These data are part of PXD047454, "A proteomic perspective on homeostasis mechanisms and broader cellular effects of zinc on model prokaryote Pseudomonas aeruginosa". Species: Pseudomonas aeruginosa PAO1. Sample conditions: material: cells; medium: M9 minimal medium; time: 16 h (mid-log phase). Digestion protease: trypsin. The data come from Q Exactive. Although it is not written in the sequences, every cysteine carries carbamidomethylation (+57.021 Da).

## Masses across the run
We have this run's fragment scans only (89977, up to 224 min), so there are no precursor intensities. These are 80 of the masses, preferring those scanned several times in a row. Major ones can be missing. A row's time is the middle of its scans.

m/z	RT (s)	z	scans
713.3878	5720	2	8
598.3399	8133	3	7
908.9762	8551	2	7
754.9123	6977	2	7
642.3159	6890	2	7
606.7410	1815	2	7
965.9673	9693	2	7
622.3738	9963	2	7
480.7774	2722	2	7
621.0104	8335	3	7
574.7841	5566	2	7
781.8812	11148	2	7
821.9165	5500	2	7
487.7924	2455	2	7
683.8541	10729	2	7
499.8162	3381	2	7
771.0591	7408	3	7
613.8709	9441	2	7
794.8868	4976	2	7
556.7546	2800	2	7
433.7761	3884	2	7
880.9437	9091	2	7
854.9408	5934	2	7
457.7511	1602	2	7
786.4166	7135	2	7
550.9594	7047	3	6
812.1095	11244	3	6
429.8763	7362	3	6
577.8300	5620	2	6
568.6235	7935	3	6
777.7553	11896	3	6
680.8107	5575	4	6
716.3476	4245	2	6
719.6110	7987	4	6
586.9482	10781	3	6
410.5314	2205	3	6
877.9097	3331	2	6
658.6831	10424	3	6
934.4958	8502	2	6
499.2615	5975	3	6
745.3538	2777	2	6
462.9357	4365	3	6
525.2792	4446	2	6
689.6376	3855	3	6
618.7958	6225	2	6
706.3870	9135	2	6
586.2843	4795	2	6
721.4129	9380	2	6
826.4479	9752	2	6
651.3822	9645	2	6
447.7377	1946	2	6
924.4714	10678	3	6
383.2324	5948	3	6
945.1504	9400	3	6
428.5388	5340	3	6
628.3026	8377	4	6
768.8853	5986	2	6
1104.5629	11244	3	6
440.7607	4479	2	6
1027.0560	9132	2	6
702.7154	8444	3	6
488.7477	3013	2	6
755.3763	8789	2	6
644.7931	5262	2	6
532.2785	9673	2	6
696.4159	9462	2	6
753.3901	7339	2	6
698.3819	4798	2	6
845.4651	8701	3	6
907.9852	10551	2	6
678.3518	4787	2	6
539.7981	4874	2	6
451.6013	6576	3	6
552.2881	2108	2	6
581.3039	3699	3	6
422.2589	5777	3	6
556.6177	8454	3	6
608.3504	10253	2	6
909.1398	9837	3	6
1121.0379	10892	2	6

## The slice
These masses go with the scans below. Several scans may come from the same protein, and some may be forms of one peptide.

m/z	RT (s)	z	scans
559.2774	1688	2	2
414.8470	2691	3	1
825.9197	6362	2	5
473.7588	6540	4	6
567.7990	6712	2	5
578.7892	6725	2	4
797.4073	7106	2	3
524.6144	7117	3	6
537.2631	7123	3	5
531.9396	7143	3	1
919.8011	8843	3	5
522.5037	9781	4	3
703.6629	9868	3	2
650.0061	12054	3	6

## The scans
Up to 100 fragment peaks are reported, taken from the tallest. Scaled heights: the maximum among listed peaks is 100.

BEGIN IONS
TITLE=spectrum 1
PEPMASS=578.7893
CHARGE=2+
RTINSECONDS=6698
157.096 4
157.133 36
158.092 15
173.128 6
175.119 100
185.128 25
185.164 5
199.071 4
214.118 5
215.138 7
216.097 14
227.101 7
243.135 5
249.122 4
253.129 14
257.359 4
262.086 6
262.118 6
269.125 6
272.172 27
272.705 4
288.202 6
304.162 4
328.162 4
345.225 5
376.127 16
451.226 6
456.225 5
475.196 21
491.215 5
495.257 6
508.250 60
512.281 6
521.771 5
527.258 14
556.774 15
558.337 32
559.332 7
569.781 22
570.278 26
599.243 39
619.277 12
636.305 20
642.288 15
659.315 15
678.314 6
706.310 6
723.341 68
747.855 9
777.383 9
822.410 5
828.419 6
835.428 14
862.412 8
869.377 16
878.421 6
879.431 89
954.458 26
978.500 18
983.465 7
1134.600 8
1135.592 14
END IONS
Sequences that fit: {"GGFTVDVNGIR and a sodium ion in place of a proton (+21.982 Da), position not fixed by the fragments": "90%"}
Source protein: Small ribosomal subunit protein bS1 (rpsA, Q9HZ71)
Annotation: y1-17 at 158.092, y1 at 175.119, b3 at 262.118, y2 at 288.202, y3 at 345.225, y9^2+ at 521.771, y5 at 558.337, precursor-18^2+ at 569.781, precursor-17^2+ at 570.278, b6 at 599.243, y6-17 at 678.314, y7-17 at 777.383, b9 at 869.377, y8-17 at 878.421

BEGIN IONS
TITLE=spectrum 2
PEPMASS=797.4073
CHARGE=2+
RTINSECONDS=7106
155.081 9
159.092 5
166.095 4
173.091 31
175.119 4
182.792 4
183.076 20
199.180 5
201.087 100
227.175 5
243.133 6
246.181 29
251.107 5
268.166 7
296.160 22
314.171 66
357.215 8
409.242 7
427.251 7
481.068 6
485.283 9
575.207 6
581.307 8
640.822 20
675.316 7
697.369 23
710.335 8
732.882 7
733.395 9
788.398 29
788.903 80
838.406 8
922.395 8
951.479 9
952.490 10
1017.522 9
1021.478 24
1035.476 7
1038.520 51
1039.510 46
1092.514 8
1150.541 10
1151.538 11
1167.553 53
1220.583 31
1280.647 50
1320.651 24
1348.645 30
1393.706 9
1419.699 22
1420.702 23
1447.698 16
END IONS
Sequences that fit: {"EALLESLQEGQQVK plus a sodium ion in place of a proton (+21.982 Da), site not determined": "90%"}
Source protein: Small ribosomal subunit protein bS1 (rpsA, Q9HZ71)
Annotation: a2 at 173.091, b2-18 at 183.076, LL-28 internal at 199.180, b2 at 201.087, LL internal at 227.175, LE internal at 243.133, y2 at 246.181, b3-18 at 296.160, b3 at 314.171, y3-17 at 357.215, b4-18 at 409.242, b4 at 427.251, y11^2+ at 640.822, y12^2+ at 697.369, y6 at 710.335, y13^2+ at 732.882, precursor-18^2+ at 788.398, precursor-17^2+ at 788.903, y7 at 838.406, y8 at 951.479, y8 iso1 at 952.490, y9-17 at 1021.478, y9 at 1038.520, b10 at 1092.514, y10-17 at 1150.541, y10-17 iso1 at 1151.538, y10 at 1167.553, b11 at 1220.583, y11 at 1280.647, b12 at 1348.645, y12 at 1393.706, a13 at 1419.699, a13 iso1 at 1420.702, b13 at 1447.698

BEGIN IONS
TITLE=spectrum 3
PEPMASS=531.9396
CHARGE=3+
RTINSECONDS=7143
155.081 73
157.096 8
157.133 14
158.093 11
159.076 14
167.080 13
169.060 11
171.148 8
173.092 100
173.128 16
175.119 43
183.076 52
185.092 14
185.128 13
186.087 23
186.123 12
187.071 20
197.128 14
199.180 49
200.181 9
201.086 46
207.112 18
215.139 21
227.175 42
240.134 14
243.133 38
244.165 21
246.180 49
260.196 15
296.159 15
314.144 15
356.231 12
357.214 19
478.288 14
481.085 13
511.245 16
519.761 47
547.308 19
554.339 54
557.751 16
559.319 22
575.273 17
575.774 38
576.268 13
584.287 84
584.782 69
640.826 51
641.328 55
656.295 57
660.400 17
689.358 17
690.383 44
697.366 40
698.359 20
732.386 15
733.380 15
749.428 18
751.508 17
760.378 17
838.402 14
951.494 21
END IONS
Same neutral mass as scan 2, at another charge. Recurring here: scan 2's b2, y2, y7, y8, y11^2+ and y12^2+.
Sequences that fit: {"EALLESLQEGQQVK with a sodium ion in place of a proton (+21.982 Da); the site is not settled": "90%"}
Source protein: Small ribosomal subunit protein bS1 (rpsA, Q9HZ71)
Annotation: a2 at 173.092, b2-18 at 183.076, b2 at 201.086, y2 at 246.180, b3-18 at 296.159, GQQ internal at 314.144, y3-18 at 356.231, y3-17 at 357.214, y9-17^2+ at 511.245, y9^2+ at 519.761, y5 at 559.319, y10-18^2+ at 575.273, y10-17^2+ at 575.774, y10^2+ at 584.287, y11^2+ at 640.826, y11^2+ iso1 at 641.328, y12^2+ at 697.366, y7 at 838.402, y8 at 951.494

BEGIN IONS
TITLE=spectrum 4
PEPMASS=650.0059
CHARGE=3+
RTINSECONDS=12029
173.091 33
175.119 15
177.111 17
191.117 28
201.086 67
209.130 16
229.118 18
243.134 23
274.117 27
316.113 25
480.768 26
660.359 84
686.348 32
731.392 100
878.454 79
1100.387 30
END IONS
Sequences that fit: {"AESWIVLEAAFAADEVVK": "90%"}
Source protein: Small ribosomal subunit protein bS1 (rpsA, Q9HZ71)
Annotation: a2 at 173.091, b2 at 201.086, EV internal at 229.118, LE internal at 243.134, SW internal at 274.117, ADE internal at 316.113, y6 at 660.359, b6 at 686.348, y7 at 731.392, y8 at 878.454

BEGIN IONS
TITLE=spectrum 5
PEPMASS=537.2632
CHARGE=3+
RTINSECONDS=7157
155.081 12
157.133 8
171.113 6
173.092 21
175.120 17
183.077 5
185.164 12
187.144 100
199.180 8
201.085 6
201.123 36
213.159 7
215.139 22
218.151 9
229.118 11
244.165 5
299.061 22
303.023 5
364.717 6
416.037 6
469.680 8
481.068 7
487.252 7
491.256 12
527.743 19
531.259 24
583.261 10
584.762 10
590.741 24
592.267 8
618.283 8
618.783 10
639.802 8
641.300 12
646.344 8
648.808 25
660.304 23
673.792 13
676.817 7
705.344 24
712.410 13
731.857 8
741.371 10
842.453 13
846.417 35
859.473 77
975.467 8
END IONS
Sequences that fit: unknown

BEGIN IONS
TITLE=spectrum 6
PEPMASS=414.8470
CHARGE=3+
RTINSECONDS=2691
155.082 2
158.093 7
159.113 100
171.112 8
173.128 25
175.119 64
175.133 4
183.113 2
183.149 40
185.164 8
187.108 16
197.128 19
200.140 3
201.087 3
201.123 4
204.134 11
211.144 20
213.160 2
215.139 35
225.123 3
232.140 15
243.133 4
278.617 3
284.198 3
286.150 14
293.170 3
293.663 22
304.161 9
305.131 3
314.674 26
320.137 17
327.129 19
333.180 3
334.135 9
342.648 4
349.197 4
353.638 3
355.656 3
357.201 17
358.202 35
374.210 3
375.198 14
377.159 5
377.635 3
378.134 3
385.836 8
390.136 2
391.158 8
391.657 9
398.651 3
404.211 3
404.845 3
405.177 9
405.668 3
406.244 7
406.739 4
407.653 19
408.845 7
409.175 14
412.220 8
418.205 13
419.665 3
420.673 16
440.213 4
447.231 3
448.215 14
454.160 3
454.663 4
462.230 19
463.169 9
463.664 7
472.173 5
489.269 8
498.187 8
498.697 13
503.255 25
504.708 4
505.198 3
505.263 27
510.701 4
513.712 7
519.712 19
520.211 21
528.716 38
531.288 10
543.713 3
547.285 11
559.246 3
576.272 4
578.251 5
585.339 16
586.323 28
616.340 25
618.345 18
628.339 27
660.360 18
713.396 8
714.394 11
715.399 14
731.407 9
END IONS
Sequences that fit: {"SVLEAENSAER, carrying a calcium ion in place of two protons (+37.947 Da) at an undetermined site": "90%"}
Source protein: Small ribosomal subunit protein bS1 (rpsA, Q9HZ71)
Annotation: y1-17 at 158.093, a2 at 159.113, y1 at 175.119, b2 at 187.108, y2-18 at 286.150, y2 at 304.161, y3 at 375.198, y10^3+ at 385.836, y7-18^2+ at 398.651, y7^2+ at 407.653, precursor-18^3+ at 408.845, precursor-17^3+ at 409.175, y4 at 462.230, y8-18^2+ at 463.169, y8-17^2+ at 463.664, y8^2+ at 472.173, y9-18^2+ at 519.712, y9-18^2+ iso1 at 520.211, y9^2+ at 528.716, y5-17 at 559.246, y5 at 576.272, y10^2+ at 578.251

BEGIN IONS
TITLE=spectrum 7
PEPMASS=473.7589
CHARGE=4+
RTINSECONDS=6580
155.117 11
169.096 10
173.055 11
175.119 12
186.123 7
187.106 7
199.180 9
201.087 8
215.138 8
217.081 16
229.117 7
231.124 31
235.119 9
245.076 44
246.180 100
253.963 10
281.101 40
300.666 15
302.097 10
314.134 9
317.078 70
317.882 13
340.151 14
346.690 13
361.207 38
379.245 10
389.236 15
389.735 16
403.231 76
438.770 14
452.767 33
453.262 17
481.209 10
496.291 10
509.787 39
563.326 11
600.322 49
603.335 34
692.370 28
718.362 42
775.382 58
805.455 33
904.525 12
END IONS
Sequences that fit: {"IKHPSEIVNVGDEIDVK": "99%"}
Source protein: Small ribosomal subunit protein bS1 (rpsA, Q9HZ71)
Annotation: GD internal at 173.055, SE internal at 217.081, ID internal at 229.117, HP internal at 235.119, DE internal at 245.076, y2 at 246.180, GDE internal at 302.097, PSE internal at 314.134, b6^2+ at 346.690, y3 at 361.207, b3 at 379.245, b7^2+ at 403.231, b8^2+ at 452.767, b9^2+ at 509.787, b5 at 563.326, y5 at 603.335, b6 at 692.370, y6 at 718.362, y7 at 775.382, b7 at 805.455, b8 at 904.525

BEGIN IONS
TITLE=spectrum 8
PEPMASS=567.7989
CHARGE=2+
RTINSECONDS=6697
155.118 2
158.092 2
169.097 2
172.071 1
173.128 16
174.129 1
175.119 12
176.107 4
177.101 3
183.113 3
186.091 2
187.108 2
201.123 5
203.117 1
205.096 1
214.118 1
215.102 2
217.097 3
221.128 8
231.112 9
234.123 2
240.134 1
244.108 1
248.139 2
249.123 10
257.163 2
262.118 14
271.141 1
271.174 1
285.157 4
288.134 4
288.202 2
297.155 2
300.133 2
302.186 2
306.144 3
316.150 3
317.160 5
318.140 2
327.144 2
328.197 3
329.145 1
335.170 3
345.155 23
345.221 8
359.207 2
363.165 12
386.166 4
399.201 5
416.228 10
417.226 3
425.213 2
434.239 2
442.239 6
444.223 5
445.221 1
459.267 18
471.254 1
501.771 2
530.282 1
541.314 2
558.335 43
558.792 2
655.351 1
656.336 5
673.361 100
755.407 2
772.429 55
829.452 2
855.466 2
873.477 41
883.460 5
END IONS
Compared with scan 1, this peptide measures about 21.98 Da lighter. Shared peaks include that scan's b3, y1, y2, y3 and y5.
Sequences that fit: {"GGFTVDVNGIR": "99%"}
Source protein: Small ribosomal subunit protein bS1 (rpsA, Q9HZ71)
Annotation: y1-17 at 158.092, NG internal at 172.071, TV-28 internal at 173.128, y1 at 175.119, GF-28 internal at 177.101, TV-18 internal at 183.113, VD-28 internal at 187.108, TV internal at 201.123, GF internal at 205.096, VN internal at 214.118, VD internal at 215.102, FT-28 internal at 221.128, FT-18 internal at 231.112, a3 at 234.123, b3-18 at 244.108, FT internal at 249.123, b3 at 262.118, VNG internal at 271.141, y2-17 at 271.174, NGI internal at 285.157, GFT-18 internal at 288.134, y2 at 288.202, GFT internal at 306.144, TVD internal at 316.150, y3-17 at 328.197, DVN internal at 329.145, a4 at 335.170, b4-18 at 345.155, y3 at 345.221, b4 at 363.165, DVNG internal at 386.166, y4-17 at 442.239, b5-18 at 444.223, y4 at 459.267, y9-18^2+ at 501.771, y10-18^2+ at 530.282, y5 at 558.335, precursor-18^2+ at 558.792, y6-18 at 655.351, y6-17 at 656.336, y6 at 673.361, y7-17 at 755.407, y7 at 772.429, y8-18 at 855.466, y8 at 873.477

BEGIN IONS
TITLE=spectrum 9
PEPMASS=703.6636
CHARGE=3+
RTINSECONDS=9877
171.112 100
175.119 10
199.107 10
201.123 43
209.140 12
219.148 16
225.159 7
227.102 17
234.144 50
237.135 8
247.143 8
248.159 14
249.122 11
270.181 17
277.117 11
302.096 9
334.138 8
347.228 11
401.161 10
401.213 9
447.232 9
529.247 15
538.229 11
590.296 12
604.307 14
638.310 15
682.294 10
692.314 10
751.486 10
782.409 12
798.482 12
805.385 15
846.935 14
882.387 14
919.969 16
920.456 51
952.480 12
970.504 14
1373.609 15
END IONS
Sequences that fit: {"VGDEVHVALDAVEDGFGETK with a sodium ion in place of a proton (+21.982 Da); the site is not settled": "40%"}
Source protein: Small ribosomal subunit protein bS1 (rpsA, Q9HZ71), if the peptide is right
Annotation: y2 at 248.159, b4 at 401.161, b10^2+ at 529.247, y6 at 638.310, y8 at 882.387, y13 at 1373.609

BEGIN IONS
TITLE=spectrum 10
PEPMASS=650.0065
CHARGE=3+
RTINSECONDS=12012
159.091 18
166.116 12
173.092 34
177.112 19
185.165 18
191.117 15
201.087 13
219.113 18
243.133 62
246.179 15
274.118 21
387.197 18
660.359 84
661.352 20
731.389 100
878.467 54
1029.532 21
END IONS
The same precursor as scan 4 and at about the same time. Recurring here: scan 4's b2, y6, y7 and y8.
Sequences that fit: {"AESWIVLEAAFAADEVVK": "90%"}
Source protein: Small ribosomal subunit protein bS1 (rpsA, Q9HZ71)
Annotation: immonium W at 159.091, a2 at 173.092, AF-28 internal at 191.117, b2 at 201.087, AF internal at 219.113, LE internal at 243.133, y2 at 246.179, SW internal at 274.118, y6 at 660.359, y7 at 731.389, y8 at 878.467

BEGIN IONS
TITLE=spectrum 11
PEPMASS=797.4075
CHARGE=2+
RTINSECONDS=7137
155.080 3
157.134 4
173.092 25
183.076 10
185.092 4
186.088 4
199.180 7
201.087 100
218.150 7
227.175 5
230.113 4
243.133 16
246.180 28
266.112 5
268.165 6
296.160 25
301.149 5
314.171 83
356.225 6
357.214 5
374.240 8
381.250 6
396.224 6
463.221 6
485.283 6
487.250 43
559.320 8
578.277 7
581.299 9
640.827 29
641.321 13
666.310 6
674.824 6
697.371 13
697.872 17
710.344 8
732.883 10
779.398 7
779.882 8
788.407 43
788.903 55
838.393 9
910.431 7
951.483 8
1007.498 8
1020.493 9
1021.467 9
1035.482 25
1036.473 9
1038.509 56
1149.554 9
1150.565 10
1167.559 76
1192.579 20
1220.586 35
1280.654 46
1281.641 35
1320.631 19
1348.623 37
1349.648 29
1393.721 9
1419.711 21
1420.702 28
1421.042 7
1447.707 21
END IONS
The same precursor as scan 2. Shared peaks include that scan's y8, y9, y10, y11, y11^2+, y12, y12^2+ and y13^2+.
Sequences that fit: {"EALLESLQEGQQVK with a sodium ion in place of a proton (+21.982 Da) (unlocalised)": "90%"}
Source protein: Small ribosomal subunit protein bS1 (rpsA, Q9HZ71)
Annotation: a2 at 173.092, b2-18 at 183.076, GQ internal at 186.088, LL-28 internal at 199.180, b2 at 201.087, LL internal at 227.175, LE internal at 243.133, y2 at 246.180, b3-18 at 296.160, b3 at 314.171, y3-17 at 357.214, y3 at 374.240, y5 at 559.320, y11^2+ at 640.827, y12^2+ at 697.371, y12^2+ iso1 at 697.872, y6 at 710.344, y13^2+ at 732.883, precursor-18^2+ at 788.407, precursor-17^2+ at 788.903, y7 at 838.393, y8 at 951.483, a9 at 1007.498, y9-18 at 1020.493, b9 at 1035.482, y9 at 1038.509, y10-18 at 1149.554, y10-18 iso1 at 1150.565, y10 at 1167.559, a11 at 1192.579, b11 at 1220.586, y11 at 1280.654, a12 at 1320.631, b12 at 1348.623, y12 at 1393.721, a13 at 1419.711, a13 iso1 at 1420.702, b13 at 1447.707

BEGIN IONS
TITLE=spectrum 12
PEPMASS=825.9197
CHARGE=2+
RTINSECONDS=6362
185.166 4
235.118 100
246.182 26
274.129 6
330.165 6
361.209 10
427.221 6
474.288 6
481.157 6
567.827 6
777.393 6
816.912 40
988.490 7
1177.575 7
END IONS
Sequences that fit: {"HPSEIVNVGDEIDVK": "90%"}
Source protein: Small ribosomal subunit protein bS1 (rpsA, Q9HZ71)
Annotation: b2 at 235.118, y2 at 246.182, SEI internal at 330.165, y3 at 361.209, PSEI internal at 427.221, y4 at 474.288, b7 at 777.393, precursor-18^2+ at 816.912, y9 at 988.490

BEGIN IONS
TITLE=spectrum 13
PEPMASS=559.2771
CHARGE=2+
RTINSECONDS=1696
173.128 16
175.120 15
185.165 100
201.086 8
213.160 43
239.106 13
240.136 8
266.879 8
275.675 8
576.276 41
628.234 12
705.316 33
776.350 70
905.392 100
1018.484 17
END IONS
Sequences that fit: {"VLEAENSAER": "99%"}
Source protein: Small ribosomal subunit protein bS1 (rpsA, Q9HZ71)
Annotation: y1 at 175.120, a2 at 185.165, EA internal at 201.086, b2 at 213.160, y5 at 576.276, y6 at 705.316, y7 at 776.350, y8 at 905.392, y9 at 1018.484

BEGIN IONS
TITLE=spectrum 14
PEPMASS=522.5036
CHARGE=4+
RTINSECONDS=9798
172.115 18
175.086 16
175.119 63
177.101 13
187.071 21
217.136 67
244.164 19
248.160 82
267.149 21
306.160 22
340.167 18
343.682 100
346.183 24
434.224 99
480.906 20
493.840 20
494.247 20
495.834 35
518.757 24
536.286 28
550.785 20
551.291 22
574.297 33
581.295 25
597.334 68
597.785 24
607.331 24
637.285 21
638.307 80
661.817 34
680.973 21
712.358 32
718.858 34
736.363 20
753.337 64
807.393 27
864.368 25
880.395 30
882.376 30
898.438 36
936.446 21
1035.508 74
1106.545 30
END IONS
Sequences that fit: {"VGDEVHVALDAVEDGFGETK": "99%"}
Source protein: Small ribosomal subunit protein bS1 (rpsA, Q9HZ71)
Annotation: y2 at 248.160, y4 at 434.224, y5 at 581.295, b6 at 637.285, y6 at 638.307, b7 at 736.363, y7 at 753.337, b8 at 807.393, y8-18 at 864.368, y8 at 882.376, b10 at 1035.508, b11 at 1106.545

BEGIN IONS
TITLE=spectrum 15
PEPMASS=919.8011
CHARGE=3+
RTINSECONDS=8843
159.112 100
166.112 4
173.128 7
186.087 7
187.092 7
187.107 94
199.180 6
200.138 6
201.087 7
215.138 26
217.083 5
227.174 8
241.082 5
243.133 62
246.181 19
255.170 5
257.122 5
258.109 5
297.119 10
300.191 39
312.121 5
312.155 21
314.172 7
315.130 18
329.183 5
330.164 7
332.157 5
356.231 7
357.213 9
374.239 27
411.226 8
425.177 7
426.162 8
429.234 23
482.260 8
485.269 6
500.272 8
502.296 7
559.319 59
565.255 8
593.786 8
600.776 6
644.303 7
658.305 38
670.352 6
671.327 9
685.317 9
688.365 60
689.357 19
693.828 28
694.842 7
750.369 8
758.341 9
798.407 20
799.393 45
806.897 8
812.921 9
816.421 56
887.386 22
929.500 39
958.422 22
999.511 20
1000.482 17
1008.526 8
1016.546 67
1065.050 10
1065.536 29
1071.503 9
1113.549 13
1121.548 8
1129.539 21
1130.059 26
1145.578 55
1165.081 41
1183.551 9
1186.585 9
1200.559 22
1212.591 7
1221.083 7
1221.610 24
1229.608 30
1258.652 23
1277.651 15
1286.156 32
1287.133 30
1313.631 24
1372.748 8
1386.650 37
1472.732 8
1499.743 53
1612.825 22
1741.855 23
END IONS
Compared with scan 11, the neutral mass is about 1163.58 Da heavier. Recurring here: scan 11's y2, y3 and y5.
Sequences that fit: {"SVLEAENSAEREALLESLQEGQQVK": "99%"}
Source protein: Small ribosomal subunit protein bS1 (rpsA, Q9HZ71)
Annotation: a2 at 159.112, GQ internal at 186.087, b2 at 187.107, LL-28 internal at 199.180, EA internal at 201.087, LE-28 internal at 215.138, ES internal at 217.083, LL internal at 227.174, LE internal at 243.133, y2 at 246.181, QQ internal at 257.122, QE internal at 258.109, AEN-18 internal at 297.119, b3 at 300.191, LES-18 internal at 312.155, LEA internal at 314.172, AEN internal at 315.130, SLQ internal at 329.183, LES internal at 330.164, y3-18 at 356.231, y3-17 at 357.213, y3 at 374.239, b4-18 at 411.226, b4 at 429.234, b5-18 at 482.260, y4-17 at 485.269, b5 at 500.272, y4 at 502.296, y5 at 559.319, b11^2+ at 593.786, b12^2+ at 658.305, y6-18 at 670.352, y6-17 at 671.327, b13-17^2+ at 685.317, y6 at 688.365, b13^2+ at 693.828, b14^2+ at 750.369, y7-18 at 798.407, y7-17 at 799.393, y7 at 816.421, y8 at 929.500, y9-17 at 999.511, y9 at 1016.546, y19^2+ at 1065.050, y10 at 1145.578, y21^2+ at 1165.081, b11 at 1186.585, y22-17^2+ at 1221.083, y22^2+ at 1229.608, y11 at 1258.652, y23-17^2+ at 1277.651, y23^2+ at 1286.156, b13 at 1386.650, b14 at 1499.743, b15 at 1612.825, b16 at 1741.855

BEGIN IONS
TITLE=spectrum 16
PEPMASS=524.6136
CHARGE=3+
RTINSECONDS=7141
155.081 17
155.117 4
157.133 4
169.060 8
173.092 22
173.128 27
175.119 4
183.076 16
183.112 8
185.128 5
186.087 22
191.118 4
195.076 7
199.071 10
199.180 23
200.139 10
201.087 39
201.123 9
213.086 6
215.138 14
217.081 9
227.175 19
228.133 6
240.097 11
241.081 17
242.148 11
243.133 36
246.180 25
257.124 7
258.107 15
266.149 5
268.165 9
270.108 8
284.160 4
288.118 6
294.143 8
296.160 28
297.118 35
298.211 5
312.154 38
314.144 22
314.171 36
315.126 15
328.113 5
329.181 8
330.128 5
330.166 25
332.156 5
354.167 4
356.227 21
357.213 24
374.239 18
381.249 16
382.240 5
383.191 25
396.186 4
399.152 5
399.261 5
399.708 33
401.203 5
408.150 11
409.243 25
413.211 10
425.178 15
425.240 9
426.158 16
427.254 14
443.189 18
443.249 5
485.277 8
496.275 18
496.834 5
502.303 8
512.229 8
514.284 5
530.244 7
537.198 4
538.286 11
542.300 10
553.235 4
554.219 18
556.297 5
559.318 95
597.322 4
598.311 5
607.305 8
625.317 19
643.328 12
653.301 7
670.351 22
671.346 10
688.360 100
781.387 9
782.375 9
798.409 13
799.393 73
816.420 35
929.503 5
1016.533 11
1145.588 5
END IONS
Relative to scan 3, the neutral mass is about 21.98 Da lighter. Recurring here: that scan's b2, y2 and y5. Moved by the same mass: that scan's y7 to 816.420, y8 to 929.503.
Sequences that fit: {"EALLESLQEGQQVK": "99%"}
Source protein: Small ribosomal subunit protein bS1 (rpsA, Q9HZ71)
Annotation: AL-28 internal at 157.133, a2 at 173.092, SL-28 internal at 173.128, b2-18 at 183.076, SL-18 internal at 183.112, AL internal at 185.128, GQ internal at 186.087, ES-18 internal at 199.071, LL-28 internal at 199.180, QV-28 internal at 200.139, b2 at 201.087, SL internal at 201.123, LE-28 internal at 215.138, ES internal at 217.081, LL internal at 227.175, QV internal at 228.133, QE-18 internal at 240.097, LQ internal at 242.148, LE internal at 243.133, y2 at 246.180, QQ internal at 257.124, QE internal at 258.107, b3-18 at 296.160, ALL internal at 298.211, LES-18 internal at 312.154, GQQ internal at 314.144, b3 at 314.171, SLQ internal at 329.181, LES internal at 330.166, y3-18 at 356.227, y3-17 at 357.213, y3 at 374.239, a4 at 399.261, y7-18^2+ at 399.708, b4-18 at 409.243, GQQV internal at 413.211, b4 at 427.254, QEGQ internal at 443.189, LLES internal at 443.249, b5-18 at 538.286, b5 at 556.297, y5 at 559.318, b6-18 at 625.317, b6 at 643.328, y6-18 at 670.351, y6 at 688.360, y7-18 at 798.409, y7-17 at 799.393, y7 at 816.420, y8 at 929.503, y9 at 1016.533

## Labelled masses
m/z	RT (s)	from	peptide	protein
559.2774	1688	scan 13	VLEAENSAER	rpsA
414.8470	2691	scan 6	SVLEAENSAER with a calcium ion in place of two protons (+37.947 Da); the site is not settled	rpsA
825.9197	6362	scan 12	HPSEIVNVGDEIDVK	rpsA
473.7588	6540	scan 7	IKHPSEIVNVGDEIDVK	rpsA
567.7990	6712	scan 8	GGFTVDVNGIR	rpsA
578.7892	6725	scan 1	GGFTVDVNGIR + a sodium ion in place of a proton (+21.982 Da) (site open)	rpsA
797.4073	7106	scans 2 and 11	EALLESLQEGQQVK with a sodium ion in place of a proton (+21.982 Da) (unlocalised)	rpsA
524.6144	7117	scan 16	EALLESLQEGQQVK	rpsA
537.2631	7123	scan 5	unknown	-
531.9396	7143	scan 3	EALLESLQEGQQVK with a sodium ion in place of a proton (+21.982 Da) (unlocalised)	rpsA
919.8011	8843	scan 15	SVLEAENSAEREALLESLQEGQQVK	rpsA
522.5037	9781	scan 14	VGDEVHVALDAVEDGFGETK	rpsA
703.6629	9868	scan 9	VGDEVHVALDAVEDGFGETK with a sodium ion in place of a proton (+21.982 Da); the site is not settled (only a guess)	rpsA, if the peptide is right
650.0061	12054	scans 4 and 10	AESWIVLEAAFAADEVVK	rpsA

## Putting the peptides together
- Scans 1, 2, 3, 4, 6, 7, 8, 10, 11, 12, 13, 14, 15 and 16: 9 peptides of Small ribosomal subunit protein bS1 (rpsA, Q9HZ71). These scans cover residues 64-83, 92-109, 118-128, 172-196 and 228-244 of its 559 residues. Scan 9 may belong here too.